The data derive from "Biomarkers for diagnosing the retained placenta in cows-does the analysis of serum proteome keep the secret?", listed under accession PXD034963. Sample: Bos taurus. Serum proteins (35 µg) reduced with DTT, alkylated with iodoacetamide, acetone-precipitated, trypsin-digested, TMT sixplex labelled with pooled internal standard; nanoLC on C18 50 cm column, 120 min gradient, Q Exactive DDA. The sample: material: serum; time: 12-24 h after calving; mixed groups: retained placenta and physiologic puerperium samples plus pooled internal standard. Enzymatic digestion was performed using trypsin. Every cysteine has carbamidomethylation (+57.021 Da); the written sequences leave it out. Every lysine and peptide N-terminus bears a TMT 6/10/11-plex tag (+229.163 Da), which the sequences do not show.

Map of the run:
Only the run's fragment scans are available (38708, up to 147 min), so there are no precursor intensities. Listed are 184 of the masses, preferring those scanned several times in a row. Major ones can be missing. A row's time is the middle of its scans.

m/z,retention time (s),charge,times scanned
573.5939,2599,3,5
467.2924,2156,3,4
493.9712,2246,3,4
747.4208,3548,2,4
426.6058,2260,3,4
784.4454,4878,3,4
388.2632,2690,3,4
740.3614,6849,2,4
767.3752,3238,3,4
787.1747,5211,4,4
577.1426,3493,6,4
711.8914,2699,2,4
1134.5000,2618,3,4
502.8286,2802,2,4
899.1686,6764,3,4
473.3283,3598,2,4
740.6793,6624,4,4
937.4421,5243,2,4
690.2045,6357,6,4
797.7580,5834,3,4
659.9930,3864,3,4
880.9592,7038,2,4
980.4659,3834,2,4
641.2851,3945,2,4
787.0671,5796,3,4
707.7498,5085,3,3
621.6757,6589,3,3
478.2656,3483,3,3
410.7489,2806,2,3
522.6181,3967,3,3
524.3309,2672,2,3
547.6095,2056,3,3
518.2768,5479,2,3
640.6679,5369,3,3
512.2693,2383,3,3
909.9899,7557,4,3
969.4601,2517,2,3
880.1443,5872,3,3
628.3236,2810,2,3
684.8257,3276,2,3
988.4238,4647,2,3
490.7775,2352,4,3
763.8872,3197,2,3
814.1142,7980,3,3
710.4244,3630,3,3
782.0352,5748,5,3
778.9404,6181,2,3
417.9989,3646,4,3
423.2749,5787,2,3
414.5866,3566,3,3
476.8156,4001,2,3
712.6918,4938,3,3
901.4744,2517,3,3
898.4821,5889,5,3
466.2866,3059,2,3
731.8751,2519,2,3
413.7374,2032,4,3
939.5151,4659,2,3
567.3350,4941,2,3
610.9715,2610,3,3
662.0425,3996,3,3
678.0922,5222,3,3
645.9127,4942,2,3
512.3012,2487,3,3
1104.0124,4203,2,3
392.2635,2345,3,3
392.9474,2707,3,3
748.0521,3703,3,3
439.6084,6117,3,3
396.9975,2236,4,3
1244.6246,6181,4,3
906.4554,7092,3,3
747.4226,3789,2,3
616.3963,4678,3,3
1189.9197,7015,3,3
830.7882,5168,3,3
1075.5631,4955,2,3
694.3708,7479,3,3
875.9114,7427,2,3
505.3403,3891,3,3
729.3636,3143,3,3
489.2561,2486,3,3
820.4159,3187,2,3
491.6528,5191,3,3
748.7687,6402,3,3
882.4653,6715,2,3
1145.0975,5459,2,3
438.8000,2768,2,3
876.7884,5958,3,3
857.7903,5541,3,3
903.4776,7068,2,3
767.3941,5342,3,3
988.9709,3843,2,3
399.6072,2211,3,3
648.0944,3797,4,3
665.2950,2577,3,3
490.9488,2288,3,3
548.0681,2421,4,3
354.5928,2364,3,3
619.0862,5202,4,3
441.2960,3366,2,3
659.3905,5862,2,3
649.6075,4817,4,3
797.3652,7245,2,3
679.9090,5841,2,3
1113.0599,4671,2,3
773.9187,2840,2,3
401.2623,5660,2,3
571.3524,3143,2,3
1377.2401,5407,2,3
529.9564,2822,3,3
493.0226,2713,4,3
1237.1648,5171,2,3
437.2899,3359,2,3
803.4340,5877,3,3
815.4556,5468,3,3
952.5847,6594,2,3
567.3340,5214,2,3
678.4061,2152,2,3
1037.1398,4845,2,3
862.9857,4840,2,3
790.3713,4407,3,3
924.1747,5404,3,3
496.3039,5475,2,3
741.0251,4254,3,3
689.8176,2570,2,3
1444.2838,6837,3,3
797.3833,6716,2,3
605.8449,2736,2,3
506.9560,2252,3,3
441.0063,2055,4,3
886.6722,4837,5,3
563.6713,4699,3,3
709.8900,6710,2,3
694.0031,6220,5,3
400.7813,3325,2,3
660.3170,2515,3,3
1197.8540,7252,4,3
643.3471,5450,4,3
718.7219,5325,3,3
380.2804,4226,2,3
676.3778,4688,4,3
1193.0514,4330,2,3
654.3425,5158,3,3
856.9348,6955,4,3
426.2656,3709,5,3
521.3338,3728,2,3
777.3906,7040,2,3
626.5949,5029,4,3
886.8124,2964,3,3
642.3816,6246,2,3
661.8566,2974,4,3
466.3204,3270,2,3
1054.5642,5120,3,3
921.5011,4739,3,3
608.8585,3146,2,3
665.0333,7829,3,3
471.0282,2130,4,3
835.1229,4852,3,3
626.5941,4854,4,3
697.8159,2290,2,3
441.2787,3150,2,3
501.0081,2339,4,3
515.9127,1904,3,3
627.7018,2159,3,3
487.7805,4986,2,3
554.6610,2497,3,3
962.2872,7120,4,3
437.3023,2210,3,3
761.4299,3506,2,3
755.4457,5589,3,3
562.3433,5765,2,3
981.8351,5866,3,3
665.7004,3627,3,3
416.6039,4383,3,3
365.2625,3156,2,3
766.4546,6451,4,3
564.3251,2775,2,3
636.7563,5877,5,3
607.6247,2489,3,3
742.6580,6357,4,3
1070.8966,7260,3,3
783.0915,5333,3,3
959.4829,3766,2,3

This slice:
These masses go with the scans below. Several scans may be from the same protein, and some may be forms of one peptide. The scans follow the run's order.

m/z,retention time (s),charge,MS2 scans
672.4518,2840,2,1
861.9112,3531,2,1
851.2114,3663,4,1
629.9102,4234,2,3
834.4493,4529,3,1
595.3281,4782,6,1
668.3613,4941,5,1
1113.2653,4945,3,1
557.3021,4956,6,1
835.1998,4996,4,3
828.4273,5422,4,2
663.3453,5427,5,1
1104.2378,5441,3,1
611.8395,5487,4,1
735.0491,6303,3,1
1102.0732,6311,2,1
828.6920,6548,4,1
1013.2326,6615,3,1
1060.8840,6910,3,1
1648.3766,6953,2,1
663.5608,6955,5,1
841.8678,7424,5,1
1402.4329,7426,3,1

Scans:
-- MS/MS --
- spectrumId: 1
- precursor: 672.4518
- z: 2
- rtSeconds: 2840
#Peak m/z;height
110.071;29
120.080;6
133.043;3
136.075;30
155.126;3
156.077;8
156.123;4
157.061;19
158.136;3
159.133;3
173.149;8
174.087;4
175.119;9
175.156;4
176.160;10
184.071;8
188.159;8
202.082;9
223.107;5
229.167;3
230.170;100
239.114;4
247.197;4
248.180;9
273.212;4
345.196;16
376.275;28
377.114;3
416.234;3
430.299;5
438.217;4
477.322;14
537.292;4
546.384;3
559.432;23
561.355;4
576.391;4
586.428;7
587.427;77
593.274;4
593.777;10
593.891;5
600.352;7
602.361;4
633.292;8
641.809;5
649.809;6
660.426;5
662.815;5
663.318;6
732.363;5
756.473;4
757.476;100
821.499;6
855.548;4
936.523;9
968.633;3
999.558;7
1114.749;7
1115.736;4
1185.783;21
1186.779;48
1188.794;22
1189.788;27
Candidates, best first: {"KPGGGLK": "near certain"}
From: Inter-alpha-trypsin inhibitor heavy chain H4 (ITIH4, Q3T052)
What each peak is:
- 376.275: y1 +K
- 546.384: y3 +GL
- 660.426: y5 +GG
- 757.476: y6 +P
- 587.427: b1 +K
- 855.548: b5
- 968.633: b6 +L
- 559.432: a1
- 230.170: cleaved tag

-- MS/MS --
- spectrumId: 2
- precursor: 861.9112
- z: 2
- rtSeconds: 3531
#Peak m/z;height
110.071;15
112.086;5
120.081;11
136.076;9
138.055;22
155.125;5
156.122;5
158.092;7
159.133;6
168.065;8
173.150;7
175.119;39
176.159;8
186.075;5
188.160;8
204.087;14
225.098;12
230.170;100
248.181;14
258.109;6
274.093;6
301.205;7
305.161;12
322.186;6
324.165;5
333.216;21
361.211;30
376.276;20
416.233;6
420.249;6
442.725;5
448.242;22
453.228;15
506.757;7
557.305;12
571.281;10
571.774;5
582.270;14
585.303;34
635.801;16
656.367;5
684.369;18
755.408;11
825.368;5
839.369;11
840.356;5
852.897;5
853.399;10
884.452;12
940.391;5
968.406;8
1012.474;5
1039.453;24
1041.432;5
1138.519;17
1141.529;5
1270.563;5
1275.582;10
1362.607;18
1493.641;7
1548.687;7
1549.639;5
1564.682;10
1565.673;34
Candidates, best first: {"MSHVAEQEEMFR": "near certain"}
From: Inter-alpha-trypsin inhibitor heavy chain H4 (ITIH4, Q3T052)
What each peak is:
- 175.119: y1 +R
- 322.186: y2 +F
- 453.228: y3 +M
- 582.270: y4 +E
- 839.369: y6 +QE
- 968.406: y7 +E
- 1039.453: y8 +A
- 1138.519: y9 +V
- 1275.582: y10 +H
- 1362.607: y11 +S
- 361.211: b1 +M
- 448.242: b2 +S
- 585.303: b3 +H
- 684.369: b4 +V
- 755.408: b5 +A
- 884.452: b6 +E
- 442.725: b6(2+)
- 506.757: b7(2+) +Q
- 571.281: b8(2+) +E
- 635.801: b9(2+) +E
- 1548.687: b11 +MF
- 158.092: y1-NH3
- 305.161: y2-NH3
- 333.216: a1
- 420.249: a2
- 557.305: a3
- 852.897: parent-H2O(2+)
- 853.399: parent-NH3(2+)
- 225.098: internal SH
- 258.109: internal EQ
- 324.165: internal SHV
- 110.071: imm(H)
- 112.086: imm(R-NH3)
- 120.081: imm(F)
- 230.170: cleaved tag

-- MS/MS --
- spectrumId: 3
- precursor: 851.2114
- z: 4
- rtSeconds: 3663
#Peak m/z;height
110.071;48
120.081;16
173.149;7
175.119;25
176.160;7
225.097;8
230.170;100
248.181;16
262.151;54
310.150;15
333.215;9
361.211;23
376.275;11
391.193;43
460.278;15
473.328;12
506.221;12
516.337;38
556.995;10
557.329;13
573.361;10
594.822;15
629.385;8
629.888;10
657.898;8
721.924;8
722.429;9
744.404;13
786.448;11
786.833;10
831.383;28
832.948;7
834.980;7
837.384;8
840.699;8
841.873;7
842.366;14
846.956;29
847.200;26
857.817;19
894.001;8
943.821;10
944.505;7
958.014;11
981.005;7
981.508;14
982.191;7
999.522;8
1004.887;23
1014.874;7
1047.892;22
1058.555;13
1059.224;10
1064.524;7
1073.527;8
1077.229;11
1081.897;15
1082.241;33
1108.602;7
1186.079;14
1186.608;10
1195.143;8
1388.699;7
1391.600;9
Candidates, best first: {"MVITKPEGQEQSQVAEKPVEDESR": "near certain"}
From: Inter-alpha-trypsin inhibitor heavy chain H4 (ITIH4, Q3T052)
What each peak is:
- 175.119: y1 +R
- 262.151: y2 +S
- 391.193: y3 +E
- 506.221: y4 +D
- 831.383: y7 +PVE
- 594.822: y8(2+) +K
- 1388.699: y10 +AE
- 744.404: y11(2+) +V
- 1186.079: y19(2+)
- 943.821: y21(3+) +TK
- 981.508: y22(3+) +I
- 361.211: b1 +M
- 460.278: b2 +V
- 573.361: b3 +I
- 516.337: b5(2+) +TK
- 629.385: b7(2+) +PE
- 657.898: b8(2+) +G
- 721.924: b9(2+) +Q
- 786.448: b10(2+) +E
- 894.001: b12(2+) +QS
- 958.014: b13(2+) +Q
- 857.817: b17(3+)
- 1064.524: y17-NH3(2+)
- 333.215: a1
- 846.956: parent-NH3(4+)
- 230.170: cleaved tag
- 629.888: b7(2+) isotope
- 722.429: b9(2+) isotope
- 847.200: parent-NH3(4+) isotope

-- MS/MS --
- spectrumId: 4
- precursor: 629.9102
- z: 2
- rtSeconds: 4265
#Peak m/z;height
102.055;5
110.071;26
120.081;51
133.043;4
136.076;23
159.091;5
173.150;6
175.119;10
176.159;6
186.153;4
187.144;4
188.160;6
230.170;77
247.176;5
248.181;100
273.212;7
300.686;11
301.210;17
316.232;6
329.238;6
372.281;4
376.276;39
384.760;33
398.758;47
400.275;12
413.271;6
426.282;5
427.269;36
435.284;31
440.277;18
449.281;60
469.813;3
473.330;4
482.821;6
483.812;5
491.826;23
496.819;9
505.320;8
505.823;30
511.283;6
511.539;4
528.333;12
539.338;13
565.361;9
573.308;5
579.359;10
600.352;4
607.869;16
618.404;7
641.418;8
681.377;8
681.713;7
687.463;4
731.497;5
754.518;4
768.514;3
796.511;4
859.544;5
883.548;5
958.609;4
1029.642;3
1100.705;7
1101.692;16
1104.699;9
Candidates, best first: {"AVQLLEK": "likely"}
From: Inter-alpha-trypsin inhibitor heavy chain H4 (ITIH4, Q3T052) (or a close relative), if the peptide is right
What each peak is:
- 376.276: y1 +K
- 505.320: y2 +E
- 618.404: y3 +L
- 731.497: y4 +L
- 859.544: y5 +Q
- 958.609: y6 +V
- 301.210: b1 +A
- 400.275: b2 +V
- 528.333: b3 +Q
- 641.418: b4 +L
- 883.548: b6 +LE
- 273.212: a1
- 372.281: a2
- 102.055: imm(E)
- 230.170: cleaved tag

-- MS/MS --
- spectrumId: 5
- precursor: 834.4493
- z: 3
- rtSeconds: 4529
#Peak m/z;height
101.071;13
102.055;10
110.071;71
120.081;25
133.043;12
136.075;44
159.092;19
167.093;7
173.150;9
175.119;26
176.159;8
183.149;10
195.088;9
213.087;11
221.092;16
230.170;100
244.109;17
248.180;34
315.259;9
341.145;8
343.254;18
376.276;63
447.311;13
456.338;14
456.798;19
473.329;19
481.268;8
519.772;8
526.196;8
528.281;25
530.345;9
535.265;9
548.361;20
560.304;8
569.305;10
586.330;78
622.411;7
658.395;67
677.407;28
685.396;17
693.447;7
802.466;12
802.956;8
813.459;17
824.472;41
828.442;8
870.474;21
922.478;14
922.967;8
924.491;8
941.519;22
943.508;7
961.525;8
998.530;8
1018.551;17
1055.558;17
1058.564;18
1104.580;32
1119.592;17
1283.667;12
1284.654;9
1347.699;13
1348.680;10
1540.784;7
Candidates, best first: {"LLSDPDQGVEVTGHFETAK": "near certain"}
From: Inter-alpha-trypsin inhibitor heavy chain H4 (ITIH4, Q3T052)
What each peak is:
- 376.276: y1 +K
- 447.311: y2 +A
- 548.361: y3 +T
- 677.407: y4 +E
- 824.472: y5 +F
- 961.525: y6 +H
- 481.268: y6(2+)
- 1018.551: y7 +G
- 1119.592: y8 +T
- 560.304: y8(2+)
- 1347.699: y10 +EV
- 922.478: y15(2+)
- 343.254: b1 +L
- 456.338: b2 +L
- 658.395: b4 +SD
- 870.474: b6 +PD
- 998.530: b7 +Q
- 1055.558: b8 +G
- 1283.667: b10 +VE
- 1540.784: b13 +VTG
- 530.345: y3-H2O
- 943.508: y6-H2O
- 315.259: a1
- 828.442: parent-H2O(3+)
- 167.093: internal GH-CO
- 195.088: internal GH
- 213.087: internal DP
- 341.145: internal PDQ
- 101.071: imm(Q)
- 102.055: imm(E)
- 110.071: imm(H)
- 120.081: imm(F)
- 230.170: cleaved tag

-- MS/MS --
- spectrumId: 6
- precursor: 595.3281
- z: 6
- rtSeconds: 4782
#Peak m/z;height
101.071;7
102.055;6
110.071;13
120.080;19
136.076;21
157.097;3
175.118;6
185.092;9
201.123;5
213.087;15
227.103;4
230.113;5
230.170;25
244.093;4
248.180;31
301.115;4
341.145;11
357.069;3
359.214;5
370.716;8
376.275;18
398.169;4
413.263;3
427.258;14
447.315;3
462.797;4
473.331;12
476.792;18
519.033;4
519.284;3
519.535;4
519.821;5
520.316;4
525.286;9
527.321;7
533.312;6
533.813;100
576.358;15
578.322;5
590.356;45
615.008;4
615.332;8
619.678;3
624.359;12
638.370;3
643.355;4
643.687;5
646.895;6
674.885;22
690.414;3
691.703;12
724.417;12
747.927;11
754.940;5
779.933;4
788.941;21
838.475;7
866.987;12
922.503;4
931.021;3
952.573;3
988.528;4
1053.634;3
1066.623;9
Candidates, best first: {"RPQELVNLLSDPDQGVEVTGHFETAKAR with an M+2 precursor": "very likely"}
From: Inter-alpha-trypsin inhibitor heavy chain H4 (ITIH4, Q3T052)
What each peak is:
- 175.118: y1 +R
- 370.716: b4(2+)
- 427.258: b5(2+) +L
- 952.573: b6 +V
- 476.792: b6(2+)
- 1066.623: b7 +N
- 533.813: b7(2+)
- 590.356: b8(2+) +L
- 646.895: b9(2+) +L
- 690.414: b10(2+) +S
- 747.927: b11(2+) +D
- 301.115: internal DQG
- 341.145: internal PDQ
- 398.169: internal PDQG
- 101.071: imm(Q)
- 102.055: imm(E)
- 110.071: imm(H)
- 120.080: imm(F)
- 230.170: cleaved tag

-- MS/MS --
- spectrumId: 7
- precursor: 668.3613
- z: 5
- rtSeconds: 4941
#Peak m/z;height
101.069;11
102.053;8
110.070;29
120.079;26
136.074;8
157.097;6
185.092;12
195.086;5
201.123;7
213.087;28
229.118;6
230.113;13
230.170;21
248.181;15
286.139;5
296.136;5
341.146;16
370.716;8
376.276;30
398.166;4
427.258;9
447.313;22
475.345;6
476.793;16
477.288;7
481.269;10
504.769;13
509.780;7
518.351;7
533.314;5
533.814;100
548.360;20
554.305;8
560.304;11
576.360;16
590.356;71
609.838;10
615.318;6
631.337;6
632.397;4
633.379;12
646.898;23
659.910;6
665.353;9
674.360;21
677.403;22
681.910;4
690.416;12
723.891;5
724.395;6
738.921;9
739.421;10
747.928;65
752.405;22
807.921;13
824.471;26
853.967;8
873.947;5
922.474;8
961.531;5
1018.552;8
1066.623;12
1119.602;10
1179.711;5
Compared with scan 5, the neutral mass is about 836.44 Da heavier. Shared peaks include that scan's y4, y5, y6, y6(2+), y7, y8, y8(2+) and y15(2+). Shifted by that mass: scan 5's b1 to 1179.711 (b8 here).
Candidates, best first: {"RPQELVNLLSDPDQGVEVTGHFETAK": "near certain"}
From: Inter-alpha-trypsin inhibitor heavy chain H4 (ITIH4, Q3T052)
What each peak is:
- 376.276: y1 +K
- 447.313: y2 +A
- 548.360: y3 +T
- 677.403: y4 +E
- 824.471: y5 +F
- 961.531: y6 +H
- 481.269: y6(2+)
- 1018.552: y7 +G
- 509.780: y7(2+)
- 1119.602: y8 +T
- 560.304: y8(2+)
- 609.838: y9(2+) +V
- 674.360: y10(2+) +E
- 723.891: y11(2+) +V
- 752.405: y12(2+) +G
- 873.947: y14(2+) +DQ
- 922.474: y15(2+) +P
- 615.318: y15(3+)
- 370.716: b4(2+)
- 427.258: b5(2+) +L
- 476.793: b6(2+) +V
- 1066.623: b7 +N
- 533.814: b7(2+)
- 1179.711: b8 +L
- 590.356: b8(2+)
- 646.898: b9(2+) +L
- 690.416: b10(2+) +S
- 747.928: b11(2+) +D
- 853.967: b13(2+) +PD
- 665.353: y10-H2O(2+)
- 807.921: y13-NH3(2+)
- 738.921: b11-H2O(2+)
- 739.421: b11-NH3(2+)
- 157.097: internal GV
- 185.092: internal DP-CO
- 195.086: internal GH
- 201.123: internal LS
- 213.087: internal DP
- 229.118: internal VE
- 286.139: internal GVE
- 296.136: internal TGH
- 341.146: internal PDQ
- 398.166: internal PDQG
- 110.070: imm(H)
- 120.079: imm(F)
- 230.170: cleaved tag
- 724.395: y11(2+) isotope

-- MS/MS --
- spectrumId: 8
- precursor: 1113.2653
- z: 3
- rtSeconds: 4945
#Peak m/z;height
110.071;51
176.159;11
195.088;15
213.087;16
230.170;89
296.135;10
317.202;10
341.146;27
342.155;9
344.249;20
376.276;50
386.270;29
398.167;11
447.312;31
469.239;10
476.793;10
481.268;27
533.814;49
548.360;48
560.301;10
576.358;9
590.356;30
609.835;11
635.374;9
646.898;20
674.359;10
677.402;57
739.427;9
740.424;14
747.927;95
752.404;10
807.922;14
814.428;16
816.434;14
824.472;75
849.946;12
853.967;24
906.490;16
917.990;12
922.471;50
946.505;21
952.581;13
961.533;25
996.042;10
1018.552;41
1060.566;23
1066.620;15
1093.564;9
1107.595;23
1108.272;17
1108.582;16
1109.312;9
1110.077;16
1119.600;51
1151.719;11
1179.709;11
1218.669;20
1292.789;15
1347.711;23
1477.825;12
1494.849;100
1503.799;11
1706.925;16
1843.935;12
Same neutral mass as scan 7, in a different charge state and at about the same time. Recurring here: that scan's y6(2+), y7, y8, y8(2+), y9(2+), y10(2+), y12(2+) and y15(2+).
Candidates, best first: {"RPQELVNLLSDPDQGVEVTGHFETAK": "near certain"}
From: Inter-alpha-trypsin inhibitor heavy chain H4 (ITIH4, Q3T052)
What each peak is:
- 376.276: y1 +K
- 447.312: y2 +A
- 548.360: y3 +T
- 677.402: y4 +E
- 824.472: y5 +F
- 961.533: y6 +H
- 481.268: y6(2+)
- 1018.552: y7 +G
- 1119.600: y8 +T
- 560.301: y8(2+)
- 1218.669: y9 +V
- 609.835: y9(2+)
- 1347.711: y10 +E
- 674.359: y10(2+)
- 1503.799: y12 +GV
- 752.404: y12(2+)
- 816.434: y13(2+) +Q
- 1843.935: y15 +PD
- 922.471: y15(2+)
- 386.270: b1 +R
- 740.424: b4 +PQE
- 952.581: b6 +LV
- 476.793: b6(2+)
- 1066.620: b7 +N
- 533.814: b7(2+)
- 1179.709: b8 +L
- 590.356: b8(2+)
- 1292.789: b9 +L
- 646.898: b9(2+)
- 1494.849: b11 +SD
- 747.927: b11(2+)
- 1706.925: b13 +PD
- 853.967: b13(2+)
- 917.990: b14(2+) +Q
- 946.505: b15(2+) +G
- 996.042: b16(2+) +V
- 1060.566: b17(2+) +E
- 807.922: y13-NH3(2+)
- 1477.825: b11-NH3
- 1107.595: parent-NH3(3+)
- 195.088: internal GH
- 213.087: internal DP
- 296.135: internal TGH
- 341.146: internal PDQ
- 342.155: internal GHF
- 398.167: internal PDQG
- 110.071: imm(H)
- 230.170: cleaved tag

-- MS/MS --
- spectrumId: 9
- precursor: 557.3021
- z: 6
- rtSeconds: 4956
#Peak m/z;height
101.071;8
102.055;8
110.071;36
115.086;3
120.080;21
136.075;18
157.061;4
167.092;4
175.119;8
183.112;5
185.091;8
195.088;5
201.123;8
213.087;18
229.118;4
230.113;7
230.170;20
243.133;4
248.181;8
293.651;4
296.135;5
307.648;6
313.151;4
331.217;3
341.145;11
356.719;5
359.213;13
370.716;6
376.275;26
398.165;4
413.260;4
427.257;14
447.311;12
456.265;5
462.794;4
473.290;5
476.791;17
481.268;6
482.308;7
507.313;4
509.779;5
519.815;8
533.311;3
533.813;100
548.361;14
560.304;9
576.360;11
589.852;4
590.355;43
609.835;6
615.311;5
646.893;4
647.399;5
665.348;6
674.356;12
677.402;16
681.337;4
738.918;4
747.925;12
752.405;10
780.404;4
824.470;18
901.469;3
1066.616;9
Candidates, best first: {"RPQELVNLLSDPDQGVEVTGHFETAK with an M+1 precursor": "very likely", "RPQELVNLLSDPDQ(deam)GVEVTGHFETAK": "long shot"}
From: Inter-alpha-trypsin inhibitor heavy chain H4 (ITIH4, Q3T052)
What each peak is, taking the likeliest candidate:
- 376.275: y1 +K
- 447.311: y2 +A
- 548.361: y3 +T
- 677.402: y4 +E
- 824.470: y5 +F
- 481.268: y6(2+) +H
- 509.779: y7(2+) +G
- 560.304: y8(2+) +T
- 609.835: y9(2+) +V
- 674.356: y10(2+) +E
- 752.405: y12(2+) +GV
- 615.311: y15(3+) +PDQ
- 370.716: b4(2+)
- 427.257: b5(2+) +L
- 476.791: b6(2+) +V
- 1066.616: b7 +N
- 533.813: b7(2+)
- 590.355: b8(2+) +L
- 646.893: b9(2+) +L
- 747.925: b11(2+) +SD
- 665.348: y10-H2O(2+)
- 738.918: b11-H2O(2+)
- 167.092: internal GH-CO
- 183.112: internal LS-H2O
- 185.091: internal DP-CO
- 195.088: internal GH
- 201.123: internal LS
- 213.087: internal DP
- 229.118: internal VE
- 243.133: internal EL
- 296.135: internal TGH
- 341.145: internal PDQ
- 398.165: internal PDQG
- 101.071: imm(Q)
- 102.055: imm(E)
- 110.071: imm(H)
- 120.080: imm(F)
- 230.170: cleaved tag
- 647.399: b9(2+) isotope

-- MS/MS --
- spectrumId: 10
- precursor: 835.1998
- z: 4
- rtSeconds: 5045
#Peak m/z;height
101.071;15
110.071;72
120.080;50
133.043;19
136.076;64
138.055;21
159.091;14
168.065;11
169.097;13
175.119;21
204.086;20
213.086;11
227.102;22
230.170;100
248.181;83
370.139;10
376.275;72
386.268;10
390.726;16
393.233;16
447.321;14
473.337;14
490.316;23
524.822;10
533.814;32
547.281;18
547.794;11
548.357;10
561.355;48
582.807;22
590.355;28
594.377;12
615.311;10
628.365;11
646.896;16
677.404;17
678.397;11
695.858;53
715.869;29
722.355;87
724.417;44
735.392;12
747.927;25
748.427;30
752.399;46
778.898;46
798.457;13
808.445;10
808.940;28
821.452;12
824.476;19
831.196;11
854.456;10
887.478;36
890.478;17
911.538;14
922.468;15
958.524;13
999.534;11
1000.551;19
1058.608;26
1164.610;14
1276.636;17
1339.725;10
Same neutral mass as scan 7, at another charge, but 2 min later. Shared peaks include that scan's y1, y2, y3, y4, y5, y12(2+), y15(2+) and y15(3+).
Candidates, best first: {"RPQELVNLLSDPDQGVEVTGHFETAK": "very likely"}
From: Inter-alpha-trypsin inhibitor heavy chain H4 (ITIH4, Q3T052)
What each peak is:
- 376.275: y1 +K
- 447.321: y2 +A
- 548.357: y3 +T
- 677.404: y4 +E
- 824.476: y5 +F
- 752.399: y12(2+)
- 922.468: y15(2+) +PDQ
- 615.311: y15(3+)
- 386.268: b1 +R
- 533.814: b7(2+)
- 590.355: b8(2+) +L
- 646.896: b9(2+) +L
- 747.927: b11(2+) +SD
- 1000.551: y7-H2O
- 101.071: imm(Q)
- 110.071: imm(H)
- 120.080: imm(F)
- 230.170: cleaved tag
- 748.427: b11(2+) isotope
Probable second peptide in the scan: RHPYFYAPELLYYANK, charge 3, m/z 835.12; its peaks: y2 490.316, y3 561.355, y4 724.417, y5 887.478, b7 1164.610

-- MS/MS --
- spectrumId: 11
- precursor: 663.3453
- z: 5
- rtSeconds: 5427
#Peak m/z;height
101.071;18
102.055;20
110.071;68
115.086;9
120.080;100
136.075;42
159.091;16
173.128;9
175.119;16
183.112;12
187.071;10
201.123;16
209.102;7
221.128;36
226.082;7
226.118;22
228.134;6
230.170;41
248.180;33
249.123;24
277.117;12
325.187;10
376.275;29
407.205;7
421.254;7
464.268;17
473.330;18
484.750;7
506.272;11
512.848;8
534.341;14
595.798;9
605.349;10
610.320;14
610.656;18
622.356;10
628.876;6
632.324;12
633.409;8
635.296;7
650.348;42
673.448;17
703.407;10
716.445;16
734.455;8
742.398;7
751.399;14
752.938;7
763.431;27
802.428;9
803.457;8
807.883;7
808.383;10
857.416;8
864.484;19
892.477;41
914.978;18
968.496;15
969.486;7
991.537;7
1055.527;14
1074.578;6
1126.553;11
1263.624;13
Candidates, best first: {"FSWIEVTFENPQVQIHASPEHVVMTR with an M+2 precursor": "very likely"}
From: Inter-alpha-trypsin inhibitor heavy chain H4 (ITIH4, Q3T052)
What each peak is:
- 175.119: y1 +R
- 407.205: y3 +MT
- 506.272: y4 +V
- 605.349: y5 +V
- 742.398: y6 +H
- 968.496: y8 +PE
- 484.750: y8(2+)
- 1055.527: y9 +S
- 1126.553: y10 +A
- 1263.624: y11 +H
- 632.324: y11(2+)
- 802.428: y14(2+) +VQI
- 914.978: y16(2+) +PQ
- 610.320: y16(3+)
- 464.268: b2 +FS
- 650.348: b3 +W
- 763.431: b4 +I
- 892.477: b5 +E
- 991.537: b6 +V
- 1074.578: b7-H2O
- 622.356: a3
- 864.484: a5
- 173.128: internal VT-CO
- 183.112: internal VT-H2O
- 201.123: internal VT
- 209.102: internal HA
- 221.128: internal TF-CO
- 226.118: internal PQ
- 228.134: internal QV
- 249.123: internal TF
- 277.117: internal FE
- 325.187: internal PQV
- 101.071: imm(Q)
- 102.055: imm(E)
- 110.071: imm(H)
- 120.080: imm(F)
- 159.091: imm(W)
- 230.170: cleaved tag
- 610.656: y16(3+) isotope

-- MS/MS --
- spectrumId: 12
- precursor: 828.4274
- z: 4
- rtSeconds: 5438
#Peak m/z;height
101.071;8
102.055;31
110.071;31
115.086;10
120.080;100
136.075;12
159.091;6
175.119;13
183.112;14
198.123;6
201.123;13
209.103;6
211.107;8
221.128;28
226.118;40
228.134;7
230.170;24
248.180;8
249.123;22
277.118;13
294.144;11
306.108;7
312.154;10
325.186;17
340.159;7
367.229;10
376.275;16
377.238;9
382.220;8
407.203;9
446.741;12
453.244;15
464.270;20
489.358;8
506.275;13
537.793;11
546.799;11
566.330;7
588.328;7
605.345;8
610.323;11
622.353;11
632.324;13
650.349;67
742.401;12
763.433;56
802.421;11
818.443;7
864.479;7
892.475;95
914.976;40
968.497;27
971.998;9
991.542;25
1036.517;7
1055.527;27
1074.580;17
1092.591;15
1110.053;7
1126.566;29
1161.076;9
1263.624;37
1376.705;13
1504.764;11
Candidates, best first: {"FSWIEVTFENPQVQIHASPEHVVMTR": "near certain"}
From: Inter-alpha-trypsin inhibitor heavy chain H4 (ITIH4, Q3T052)
What each peak is:
- 175.119: y1 +R
- 407.203: y3 +MT
- 506.275: y4 +V
- 605.345: y5 +V
- 742.401: y6 +H
- 968.497: y8 +PE
- 1055.527: y9 +S
- 1126.566: y10 +A
- 1263.624: y11 +H
- 1376.705: y12 +I
- 1504.764: y13 +Q
- 802.421: y14(2+) +V
- 914.976: y16(2+) +PQ
- 610.323: y16(3+)
- 971.998: y17(2+) +N
- 1036.517: y18(2+) +E
- 1110.053: y19(2+) +F
- 377.238: b1 +F
- 464.270: b2 +S
- 650.349: b3 +W
- 763.433: b4 +I
- 892.475: b5 +E
- 991.542: b6 +V
- 1092.591: b7 +T
- 1074.580: b7-H2O
- 622.353: a3
- 864.479: a5
- 183.112: internal VT-H2O
- 198.123: internal PQ-CO
- 201.123: internal VT
- 209.103: internal HA
- 221.128: internal TF-CO
- 226.118: internal PQ
- 228.134: internal QV
- 249.123: internal TF
- 277.118: internal FE
- 325.186: internal PQV
- 340.159: internal NPQ
- 453.244: internal PQVQ
- 566.330: internal PQVQI
- 101.071: imm(Q)
- 102.055: imm(E)
- 110.071: imm(H)
- 120.080: imm(F)
- 159.091: imm(W)
- 230.170: cleaved tag

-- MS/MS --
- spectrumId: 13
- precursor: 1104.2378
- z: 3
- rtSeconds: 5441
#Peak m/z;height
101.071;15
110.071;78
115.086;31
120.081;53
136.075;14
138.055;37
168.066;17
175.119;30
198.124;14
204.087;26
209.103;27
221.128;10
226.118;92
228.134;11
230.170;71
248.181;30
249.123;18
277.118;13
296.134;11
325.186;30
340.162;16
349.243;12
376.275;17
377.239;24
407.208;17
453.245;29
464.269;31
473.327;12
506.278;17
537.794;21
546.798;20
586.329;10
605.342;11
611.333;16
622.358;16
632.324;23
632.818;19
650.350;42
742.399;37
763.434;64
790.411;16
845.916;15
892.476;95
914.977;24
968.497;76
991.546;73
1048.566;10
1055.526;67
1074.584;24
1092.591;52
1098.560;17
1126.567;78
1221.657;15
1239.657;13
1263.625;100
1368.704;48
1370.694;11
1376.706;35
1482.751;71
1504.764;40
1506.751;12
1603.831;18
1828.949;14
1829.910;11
Same neutral mass as scan 12, in a different charge state and at about the same time. Recurring here: that scan's y6, y8, y9, y10, y11, y12, y13 and y16(2+).
Candidates, best first: {"FSWIEVTFENPQVQIHASPEHVVMTR": "near certain"}
From: Inter-alpha-trypsin inhibitor heavy chain H4 (ITIH4, Q3T052)
What each peak is:
- 175.119: y1 +R
- 407.208: y3 +MT
- 506.278: y4 +V
- 605.342: y5 +V
- 742.399: y6 +H
- 968.497: y8 +PE
- 1055.526: y9 +S
- 1126.567: y10 +A
- 1263.625: y11 +H
- 1376.706: y12 +I
- 1504.764: y13 +Q
- 1603.831: y14 +V
- 1828.949: y16 +PQ
- 914.977: y16(2+)
- 377.239: b1 +F
- 464.269: b2 +S
- 650.350: b3 +W
- 763.434: b4 +I
- 892.476: b5 +E
- 991.546: b6 +V
- 1092.591: b7 +T
- 1239.657: b8 +F
- 1368.704: b9 +E
- 1482.751: b10 +N
- 1074.584: b7-H2O
- 1221.657: b8-H2O
- 349.243: a1
- 622.358: a3
- 1098.560: parent-NH3(3+)
- 198.124: internal PQ-CO
- 209.103: internal HA
- 221.128: internal TF-CO
- 226.118: internal PQ
- 228.134: internal QV
- 249.123: internal TF
- 277.118: internal FE
- 296.134: internal HAS
- 325.186: internal PQV
- 340.162: internal NPQ
- 453.245: internal PQVQ
- 101.071: imm(Q)
- 110.071: imm(H)
- 120.081: imm(F)
- 230.170: cleaved tag

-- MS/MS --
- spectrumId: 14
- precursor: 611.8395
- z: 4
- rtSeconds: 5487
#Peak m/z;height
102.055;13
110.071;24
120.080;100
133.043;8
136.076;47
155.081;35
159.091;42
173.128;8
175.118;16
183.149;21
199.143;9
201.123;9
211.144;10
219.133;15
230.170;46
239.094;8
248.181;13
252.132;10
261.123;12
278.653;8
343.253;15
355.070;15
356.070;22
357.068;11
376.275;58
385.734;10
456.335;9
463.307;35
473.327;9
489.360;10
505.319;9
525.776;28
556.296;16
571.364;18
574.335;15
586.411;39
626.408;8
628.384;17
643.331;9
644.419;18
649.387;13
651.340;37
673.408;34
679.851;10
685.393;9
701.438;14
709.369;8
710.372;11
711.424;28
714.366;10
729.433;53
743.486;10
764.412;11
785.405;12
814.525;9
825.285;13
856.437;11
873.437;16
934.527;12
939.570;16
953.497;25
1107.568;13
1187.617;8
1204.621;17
Candidates, best first: {"LLN(deam)GTPLFGPPGPPAAASPFHR": "near certain"}
From: Inter-alpha-trypsin inhibitor heavy chain H4 (ITIH4, Q3T052)
What each peak is:
- 175.118: y1 +R
- 556.296: y4 +PFH
- 278.653: y4(2+)
- 643.331: y5 +S
- 714.366: y6 +A
- 785.405: y7 +A
- 856.437: y8 +A
- 953.497: y9 +P
- 525.776: y10(2+) +P
- 1107.568: y11 +G
- 1204.621: y12 +P
- 651.340: y13(2+) +P
- 679.851: y14(2+) +G
- 343.253: b1 +L
- 456.335: b2 +L
- 571.364: b3 +N(deam)
- 628.384: b4 +G
- 729.433: b5 +T
- 939.570: b7 +PL
- 711.424: b5-H2O
- 701.438: a5
- 155.081: internal GP
- 183.149: internal PL-CO
- 211.144: internal PL
- 252.132: internal GPP
- 110.071: imm(H)
- 120.080: imm(F)
- 230.170: cleaved tag

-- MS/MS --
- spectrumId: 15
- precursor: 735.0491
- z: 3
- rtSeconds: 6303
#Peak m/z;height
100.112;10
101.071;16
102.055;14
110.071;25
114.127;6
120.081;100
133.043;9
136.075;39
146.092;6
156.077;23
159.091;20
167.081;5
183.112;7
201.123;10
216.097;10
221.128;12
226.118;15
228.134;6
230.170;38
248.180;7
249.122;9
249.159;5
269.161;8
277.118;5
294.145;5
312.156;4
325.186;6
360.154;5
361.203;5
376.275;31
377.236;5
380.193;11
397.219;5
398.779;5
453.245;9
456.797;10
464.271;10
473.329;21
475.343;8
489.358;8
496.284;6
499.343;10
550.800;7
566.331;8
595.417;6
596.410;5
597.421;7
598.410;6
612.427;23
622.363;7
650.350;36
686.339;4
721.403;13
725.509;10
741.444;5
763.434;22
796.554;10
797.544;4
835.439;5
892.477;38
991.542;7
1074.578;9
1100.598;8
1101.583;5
Compared with scan 12, the neutral mass is about 1107.56 Da lighter. Recurring here: scan 12's b1, b2, b3, b4, b5 and b6. Moved by the same mass, divided by the ion's charge: scan 12's y13 to 397.219 (y3 here), y16(2+) to 361.203 (y6(2+) here).
Candidates, best first: {"FSWIEVTFENPQVQIH": "near certain"}
From: Inter-alpha-trypsin inhibitor heavy chain H4 (ITIH4, Q3T052)
What each peak is:
- 156.077: y1 +H
- 269.161: y2 +I
- 397.219: y3 +Q
- 496.284: y4 +V
- 721.403: y6 +PQ
- 361.203: y6(2+)
- 835.439: y7 +N
- 377.236: b1 +F
- 464.271: b2 +S
- 650.350: b3 +W
- 763.434: b4 +I
- 892.477: b5 +E
- 991.542: b6 +V
- 380.193: y3-NH3
- 1074.578: b7-H2O
- 183.112: internal VT-H2O
- 201.123: internal VT
- 221.128: internal TF-CO
- 226.118: internal PQ
- 228.134: internal QV
- 249.122: internal TF
- 277.118: internal FE
- 325.186: internal PQV
- 453.245: internal PQVQ
- 566.331: internal PQVQI
- 101.071: imm(Q)
- 102.055: imm(E)
- 110.071: imm(H)
- 120.081: imm(F)
- 159.091: imm(W)
- 230.170: cleaved tag

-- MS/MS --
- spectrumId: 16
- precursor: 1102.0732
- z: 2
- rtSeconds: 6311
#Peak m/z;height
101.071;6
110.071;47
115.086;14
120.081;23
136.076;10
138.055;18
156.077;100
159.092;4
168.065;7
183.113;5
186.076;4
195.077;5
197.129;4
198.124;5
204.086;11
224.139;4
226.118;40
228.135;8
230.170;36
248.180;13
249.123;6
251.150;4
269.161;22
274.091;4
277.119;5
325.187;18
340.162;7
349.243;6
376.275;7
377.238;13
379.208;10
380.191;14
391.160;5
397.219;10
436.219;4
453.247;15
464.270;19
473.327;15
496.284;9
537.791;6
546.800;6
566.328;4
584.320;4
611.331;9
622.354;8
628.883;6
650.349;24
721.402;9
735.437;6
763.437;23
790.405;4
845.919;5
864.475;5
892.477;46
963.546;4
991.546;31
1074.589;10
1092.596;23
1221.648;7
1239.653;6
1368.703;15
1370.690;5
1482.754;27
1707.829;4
The same neutral mass as scan 15, at another charge and at about the same time. The peaks in common include that scan's b4, b5, b6, y1, y2, y3, y4 and y6.
Candidates, best first: {"FSWIEVTFENPQVQIH": "near certain"}
From: Inter-alpha-trypsin inhibitor heavy chain H4 (ITIH4, Q3T052)
What each peak is:
- 156.077: y1 +H
- 269.161: y2 +I
- 397.219: y3 +Q
- 496.284: y4 +V
- 721.402: y6 +PQ
- 377.238: b1 +F
- 464.270: b2 +S
- 650.349: b3 +W
- 763.437: b4 +I
- 892.477: b5 +E
- 991.546: b6 +V
- 1092.596: b7 +T
- 1239.653: b8 +F
- 1368.703: b9 +E
- 1482.754: b10 +N
- 251.150: y2-H2O
- 379.208: y3-H2O
- 380.191: y3-NH3
- 1074.589: b7-H2O
- 1221.648: b8-H2O
- 349.243: a1
- 622.354: a3
- 735.437: a4
- 963.546: a6
- 198.124: internal PQ-CO
- 226.118: internal PQ
- 228.135: internal QV
- 249.123: internal TF
- 277.119: internal FE
- 325.187: internal PQV
- 340.162: internal NPQ
- 391.160: internal FEN
- 453.247: internal PQVQ
- 566.328: internal PQVQI
- 101.071: imm(Q)
- 110.071: imm(H)
- 120.081: imm(F)
- 159.092: imm(W)
- 230.170: cleaved tag

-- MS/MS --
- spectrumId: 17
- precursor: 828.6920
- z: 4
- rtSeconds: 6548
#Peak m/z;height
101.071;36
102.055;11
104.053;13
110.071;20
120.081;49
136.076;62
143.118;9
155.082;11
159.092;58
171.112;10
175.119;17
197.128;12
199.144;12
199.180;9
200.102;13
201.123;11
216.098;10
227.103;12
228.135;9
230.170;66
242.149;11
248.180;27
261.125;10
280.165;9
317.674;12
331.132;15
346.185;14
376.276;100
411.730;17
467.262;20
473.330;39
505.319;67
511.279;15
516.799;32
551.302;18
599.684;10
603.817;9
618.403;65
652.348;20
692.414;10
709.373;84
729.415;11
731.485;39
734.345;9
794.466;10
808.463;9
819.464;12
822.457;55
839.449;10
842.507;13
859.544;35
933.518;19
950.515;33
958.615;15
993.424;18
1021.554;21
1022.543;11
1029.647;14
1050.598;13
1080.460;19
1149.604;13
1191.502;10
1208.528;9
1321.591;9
Candidates, best first: {"SYATGIQAQGGTNINDAMLM(ox)AVQLLEK": "toss-up", "SYATGIQAQGGTNINDAM(ox)LMAVQLLEK": "toss-up"}
From: Inter-alpha-trypsin inhibitor heavy chain H4 (ITIH4, Q3T052)
What each peak is, taking the likeliest candidate:
- 376.276: y1 +K
- 505.319: y2 +E
- 618.403: y3 +L
- 731.485: y4 +L
- 859.544: y5 +Q
- 958.615: y6 +V
- 1029.647: y7 +A
- 551.302: b3 +SYA
- 652.348: b4 +T
- 709.373: b5 +G
- 822.457: b6 +I
- 950.515: b7 +Q
- 1021.554: b8 +A
- 1149.604: b9 +Q
- 794.466: a6
- 143.118: internal GI-CO
- 171.112: internal GI
- 200.102: internal QA
- 216.098: internal TN
- 228.135: internal NI
- 242.149: internal IQ
- 261.125: internal LM(ox)
- 101.071: imm(Q)
- 102.055: imm(E)
- 104.053: imm(M)
- 136.076: imm(Y)
- 230.170: cleaved tag

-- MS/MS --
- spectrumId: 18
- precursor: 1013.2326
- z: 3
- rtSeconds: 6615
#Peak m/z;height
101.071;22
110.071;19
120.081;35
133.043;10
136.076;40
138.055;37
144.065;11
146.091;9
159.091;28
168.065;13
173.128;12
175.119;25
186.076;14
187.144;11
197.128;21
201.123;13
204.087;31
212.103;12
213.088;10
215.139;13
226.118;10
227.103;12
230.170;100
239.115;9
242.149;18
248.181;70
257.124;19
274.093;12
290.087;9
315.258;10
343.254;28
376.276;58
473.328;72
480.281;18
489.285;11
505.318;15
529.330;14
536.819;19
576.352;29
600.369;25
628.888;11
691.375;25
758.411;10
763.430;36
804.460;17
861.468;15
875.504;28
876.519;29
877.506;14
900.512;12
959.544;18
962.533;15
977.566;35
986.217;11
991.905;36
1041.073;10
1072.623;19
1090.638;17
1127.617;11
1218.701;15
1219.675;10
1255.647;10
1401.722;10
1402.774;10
Candidates, best first: {"LWAYLTIQQLLEQM(ox)VSALDAEK": "near certain"}
From: Inter-alpha-trypsin inhibitor heavy chain H4 (ITIH4, Q3T052)
What each peak is:
- 376.276: y1 +K
- 505.318: y2 +E
- 576.352: y3 +A
- 691.375: y4 +D
- 804.460: y5 +L
- 875.504: y6 +A
- 962.533: y7 +S
- 1219.675: y19(2+)
- 343.254: b1 +L
- 529.330: b2 +W
- 600.369: b3 +A
- 763.430: b4 +Y
- 876.519: b5 +L
- 977.566: b6 +T
- 1090.638: b7 +I
- 1218.701: b8 +Q
- 959.544: b6-H2O
- 1072.623: b7-H2O
- 315.258: a1
- 101.071: imm(Q)
- 136.076: imm(Y)
- 159.091: imm(W)
- 230.170: cleaved tag

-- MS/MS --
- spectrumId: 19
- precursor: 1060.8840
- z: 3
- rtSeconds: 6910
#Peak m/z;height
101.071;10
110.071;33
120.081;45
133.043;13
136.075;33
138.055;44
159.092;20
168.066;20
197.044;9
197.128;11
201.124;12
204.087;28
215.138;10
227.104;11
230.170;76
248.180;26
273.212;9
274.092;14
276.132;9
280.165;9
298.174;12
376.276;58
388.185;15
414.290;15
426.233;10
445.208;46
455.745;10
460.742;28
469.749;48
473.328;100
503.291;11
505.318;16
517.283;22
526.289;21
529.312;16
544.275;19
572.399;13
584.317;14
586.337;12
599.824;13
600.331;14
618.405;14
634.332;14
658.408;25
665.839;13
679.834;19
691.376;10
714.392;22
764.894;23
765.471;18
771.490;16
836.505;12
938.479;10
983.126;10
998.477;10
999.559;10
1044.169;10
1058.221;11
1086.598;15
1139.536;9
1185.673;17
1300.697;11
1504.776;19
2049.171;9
Candidates, best first: {"AIN(deam)GQHSLFCLGFGFDVSYAFLEK with an M+1 precursor": "very likely"}
From: Inter-alpha-trypsin inhibitor heavy chain H4 (ITIH4, Q3T052)
What each peak is:
- 376.276: y1 +K
- 505.318: y2 +E
- 618.405: y3 +L
- 765.471: y4 +F
- 836.505: y5 +A
- 999.559: y6 +Y
- 1086.598: y7 +S
- 1185.673: y8 +V
- 1300.697: y9 +D
- 1504.776: y11 +GF
- 414.290: b2 +AI
- 529.312: b3 +N(deam)
- 586.337: b4 +G
- 714.392: b5 +Q
- 426.233: b6(2+) +H
- 938.479: b7 +S
- 469.749: b7(2+)
- 526.289: b8(2+) +L
- 599.824: b9(2+) +F
- 679.834: b10(2+) +C
- 764.894: b12(2+) +LG
- 460.742: b7-H2O(2+)
- 517.283: b8-H2O(2+)
- 273.212: a1
- 201.124: internal SL
- 101.071: imm(Q)
- 110.071: imm(H)
- 120.081: imm(F)
- 133.043: imm(C(cam))
- 136.075: imm(Y)
- 230.170: cleaved tag
- 600.331: b9(2+) isotope

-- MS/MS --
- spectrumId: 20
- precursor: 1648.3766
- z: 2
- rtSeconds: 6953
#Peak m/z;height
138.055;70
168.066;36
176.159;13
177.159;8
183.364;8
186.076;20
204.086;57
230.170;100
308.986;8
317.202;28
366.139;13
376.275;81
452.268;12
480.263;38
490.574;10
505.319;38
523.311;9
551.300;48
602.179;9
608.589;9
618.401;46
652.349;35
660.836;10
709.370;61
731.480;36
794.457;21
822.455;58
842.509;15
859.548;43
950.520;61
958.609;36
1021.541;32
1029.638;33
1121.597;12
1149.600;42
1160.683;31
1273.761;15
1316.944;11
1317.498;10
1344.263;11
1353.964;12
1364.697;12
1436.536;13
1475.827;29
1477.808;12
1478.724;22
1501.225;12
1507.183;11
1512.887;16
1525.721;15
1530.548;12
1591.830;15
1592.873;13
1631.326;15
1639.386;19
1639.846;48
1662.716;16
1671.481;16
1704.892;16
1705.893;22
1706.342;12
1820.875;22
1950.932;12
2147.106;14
Candidates, best first: {"SYATGIQAQGGTNINDAMLMAVQLLEK": "near certain"}
From: Inter-alpha-trypsin inhibitor heavy chain H4 (ITIH4, Q3T052)
What each peak is:
- 376.275: y1 +K
- 505.319: y2 +E
- 618.401: y3 +L
- 731.480: y4 +L
- 859.548: y5 +Q
- 958.609: y6 +V
- 1029.638: y7 +A
- 1160.683: y8 +M
- 1273.761: y9 +L
- 1475.827: y11 +AM
- 1704.892: y13 +ND
- 2147.106: y18
- 317.202: b1 +S
- 480.263: b2 +Y
- 551.300: b3 +A
- 652.349: b4 +T
- 709.370: b5 +G
- 822.455: b6 +I
- 950.520: b7 +Q
- 1021.541: b8 +A
- 1149.600: b9 +Q
- 1364.697: b12 +GGT
- 1478.724: b13 +N
- 1591.830: b14 +I
- 1705.893: b15 +N
- 1820.875: b16 +D
- 842.509: y5-NH3
- 452.268: a2
- 523.311: a3
- 794.457: a6
- 1639.386: parent-H2O(2+)
- 1639.846: parent-NH3(2+)
- 230.170: cleaved tag

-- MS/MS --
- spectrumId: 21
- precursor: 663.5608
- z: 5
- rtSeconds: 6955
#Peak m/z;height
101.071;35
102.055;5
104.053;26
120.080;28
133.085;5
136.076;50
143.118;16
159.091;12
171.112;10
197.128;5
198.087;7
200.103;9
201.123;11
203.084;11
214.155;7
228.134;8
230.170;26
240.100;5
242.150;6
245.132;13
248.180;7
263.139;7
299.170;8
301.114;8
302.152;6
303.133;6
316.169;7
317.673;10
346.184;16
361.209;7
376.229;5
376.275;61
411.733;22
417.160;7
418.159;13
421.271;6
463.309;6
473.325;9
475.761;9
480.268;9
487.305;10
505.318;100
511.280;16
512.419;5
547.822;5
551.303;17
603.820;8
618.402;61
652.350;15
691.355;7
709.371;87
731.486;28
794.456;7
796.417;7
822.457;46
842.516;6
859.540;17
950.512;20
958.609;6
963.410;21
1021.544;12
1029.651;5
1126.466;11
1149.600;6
Candidates, best first: {"SYATGIQAQGGTNINDAMLM(ox)AVQLLEK with an M+2 precursor": "toss-up", "SYATGIQAQGGTNINDAM(ox)LMAVQLLEK with an M+2 precursor": "long shot"}
From: Inter-alpha-trypsin inhibitor heavy chain H4 (ITIH4, Q3T052)
What each peak is, taking the likeliest candidate:
- 376.275: y1 +K
- 505.318: y2 +E
- 618.402: y3 +L
- 731.486: y4 +L
- 859.540: y5 +Q
- 958.609: y6 +V
- 1029.651: y7 +A
- 480.268: b2 +SY
- 551.303: b3 +A
- 652.350: b4 +T
- 709.371: b5 +G
- 822.457: b6 +I
- 950.512: b7 +Q
- 1021.544: b8 +A
- 1149.600: b9 +Q
- 487.305: y2-H2O
- 842.516: y5-NH3
- 421.271: y5-H2O(2+)
- 691.355: b5-H2O
- 794.456: a6
- 143.118: internal GI-CO
- 171.112: internal GI
- 200.103: internal QA
- 203.084: internal AM
- 214.155: internal IQ-CO
- 228.134: internal NI
- 242.150: internal IQ
- 245.132: internal ML
- 299.170: internal GIQ
- 301.114: internal NDA
- 316.169: internal AML
- 101.071: imm(Q)
- 102.055: imm(E)
- 104.053: imm(M)
- 136.076: imm(Y)
- 230.170: cleaved tag

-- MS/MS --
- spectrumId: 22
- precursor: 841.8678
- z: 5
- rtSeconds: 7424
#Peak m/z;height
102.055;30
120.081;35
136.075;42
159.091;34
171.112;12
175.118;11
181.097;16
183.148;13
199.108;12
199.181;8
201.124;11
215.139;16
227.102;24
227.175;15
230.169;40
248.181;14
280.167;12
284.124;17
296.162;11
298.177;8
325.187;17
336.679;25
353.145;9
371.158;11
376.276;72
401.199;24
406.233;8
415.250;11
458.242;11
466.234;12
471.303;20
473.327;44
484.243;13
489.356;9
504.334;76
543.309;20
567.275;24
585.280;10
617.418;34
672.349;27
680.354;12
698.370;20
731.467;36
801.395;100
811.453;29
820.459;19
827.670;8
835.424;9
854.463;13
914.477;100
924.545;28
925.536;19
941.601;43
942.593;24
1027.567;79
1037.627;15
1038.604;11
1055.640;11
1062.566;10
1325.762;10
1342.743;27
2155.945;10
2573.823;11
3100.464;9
Candidates, best first: {"ANQEELLPEGSITLIILLTDGDPTVGETNPLNIQK with an M+1 precursor": "very likely"}
From: Inter-alpha-trypsin inhibitor heavy chain H4 (ITIH4, Q3T052)
What each peak is:
- 376.276: y1 +K
- 504.334: y2 +Q
- 617.418: y3 +I
- 731.467: y4 +N
- 941.601: y6 +PL
- 471.303: y6(2+)
- 1055.640: y7 +N
- 1342.743: y10 +GET
- 820.459: y13(2+) +PTV
- 415.250: b2 +AN
- 543.309: b3 +Q
- 672.349: b4 +E
- 801.395: b5 +E
- 914.477: b6 +L
- 1027.567: b7 +L
- 811.453: y13-H2O(2+)
- 171.112: internal PT-CO
- 181.097: internal PT-H2O
- 199.108: internal PT
- 199.181: internal LL-CO
- 201.124: internal SI
- 215.139: internal IT
- 227.102: internal PE
- 227.175: internal LL
- 280.167: internal PTV-H2O
- 284.124: internal PEG
- 298.177: internal PTV
- 325.187: internal NPL
- 371.158: internal PEGS
- 484.243: internal PEGSI
- 102.055: imm(E)
- 230.169: cleaved tag

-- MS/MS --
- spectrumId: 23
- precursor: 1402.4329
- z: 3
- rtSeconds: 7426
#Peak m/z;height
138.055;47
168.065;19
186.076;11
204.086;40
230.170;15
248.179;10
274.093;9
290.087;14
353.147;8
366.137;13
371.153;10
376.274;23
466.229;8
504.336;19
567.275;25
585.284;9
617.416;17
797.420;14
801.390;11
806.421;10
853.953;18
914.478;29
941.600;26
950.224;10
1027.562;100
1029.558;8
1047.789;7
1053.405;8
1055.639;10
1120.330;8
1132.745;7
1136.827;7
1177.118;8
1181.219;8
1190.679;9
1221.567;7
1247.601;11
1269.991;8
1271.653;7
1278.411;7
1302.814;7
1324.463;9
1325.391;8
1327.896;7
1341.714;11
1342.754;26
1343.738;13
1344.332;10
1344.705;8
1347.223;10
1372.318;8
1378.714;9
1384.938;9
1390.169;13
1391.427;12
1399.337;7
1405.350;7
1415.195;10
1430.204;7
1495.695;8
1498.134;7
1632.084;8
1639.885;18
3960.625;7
Candidates, best first: {"ANQEELLPEGSITLIILLTDGDPTVGETNPLNIQK with an M+1 precursor": "likely", "ANQEELLPEGSITLIILLTDGDPTVGETN(deam)PLNIQK": "long shot"}
From: Inter-alpha-trypsin inhibitor heavy chain H4 (ITIH4, Q3T052)
What each peak is, taking the likeliest candidate:
- 376.274: y1 +K
- 504.336: y2 +Q
- 617.416: y3 +I
- 941.600: y6 +PLN
- 1055.639: y7 +N
- 1342.754: y10 +GET
- 801.390: b5
- 914.478: b6 +L
- 1027.562: b7 +L
- 371.153: internal PEGS
- 585.284: internal PEGSIT
- 230.170: cleaved tag

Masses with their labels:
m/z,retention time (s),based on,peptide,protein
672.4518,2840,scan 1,KPGGGLK,ITIH4
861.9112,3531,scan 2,MSHVAEQEEMFR,ITIH4
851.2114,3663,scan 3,MVITKPEGQEQSQVAEKPVEDESR,ITIH4
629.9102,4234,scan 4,AVQLLEK (uncertain),"ITIH4 (or a close relative), if the peptide is right"
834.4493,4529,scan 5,LLSDPDQGVEVTGHFETAK,ITIH4
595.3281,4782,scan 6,RPQELVNLLSDPDQGVEVTGHFETAKAR with an M+2 precursor,ITIH4
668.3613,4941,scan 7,RPQELVNLLSDPDQGVEVTGHFETAK,ITIH4
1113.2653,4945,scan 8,RPQELVNLLSDPDQGVEVTGHFETAK,ITIH4
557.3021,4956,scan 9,RPQELVNLLSDPDQGVEVTGHFETAK with an M+1 precursor,ITIH4
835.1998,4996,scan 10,RPQELVNLLSDPDQGVEVTGHFETAK,ITIH4
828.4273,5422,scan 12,FSWIEVTFENPQVQIHASPEHVVMTR,ITIH4
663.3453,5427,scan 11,FSWIEVTFENPQVQIHASPEHVVMTR with an M+2 precursor,ITIH4
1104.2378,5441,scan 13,FSWIEVTFENPQVQIHASPEHVVMTR,ITIH4
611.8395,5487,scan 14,LLN(deam)GTPLFGPPGPPAAASPFHR,ITIH4
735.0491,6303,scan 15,FSWIEVTFENPQVQIH,ITIH4
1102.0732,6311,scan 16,FSWIEVTFENPQVQIH,ITIH4
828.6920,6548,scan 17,SYATGIQAQGGTNINDAMLM(ox)AVQLLEK (site uncertain),ITIH4
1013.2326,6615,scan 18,LWAYLTIQQLLEQM(ox)VSALDAEK,ITIH4
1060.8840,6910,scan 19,AIN(deam)GQHSLFCLGFGFDVSYAFLEK with an M+1 precursor,ITIH4
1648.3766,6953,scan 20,SYATGIQAQGGTNINDAMLMAVQLLEK,ITIH4
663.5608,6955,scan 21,SYATGIQAQGGTNINDAMLM(ox)AVQLLEK with an M+2 precursor (site uncertain),ITIH4
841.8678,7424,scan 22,ANQEELLPEGSITLIILLTDGDPTVGETNPLNIQK with an M+1 precursor,ITIH4
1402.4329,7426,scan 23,ANQEELLPEGSITLIILLTDGDPTVGETNPLNIQK with an M+1 precursor (uncertain),ITIH4

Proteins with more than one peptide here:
- Scans 1, 2, 3, 5, 6, 7, 8, 9, 10, 11, 12, 13, 14, 15, 16, 17, 18, 19, 20, 21, 22 and 23: 13 peptides of Inter-alpha-trypsin inhibitor heavy chain H4 (ITIH4, Q3T052). These scans cover residues 340-401, 406-429, 524-535, 548-569, 592-615, 637-665 and 738-791 of its 916 residues. Scan 4 may belong here too.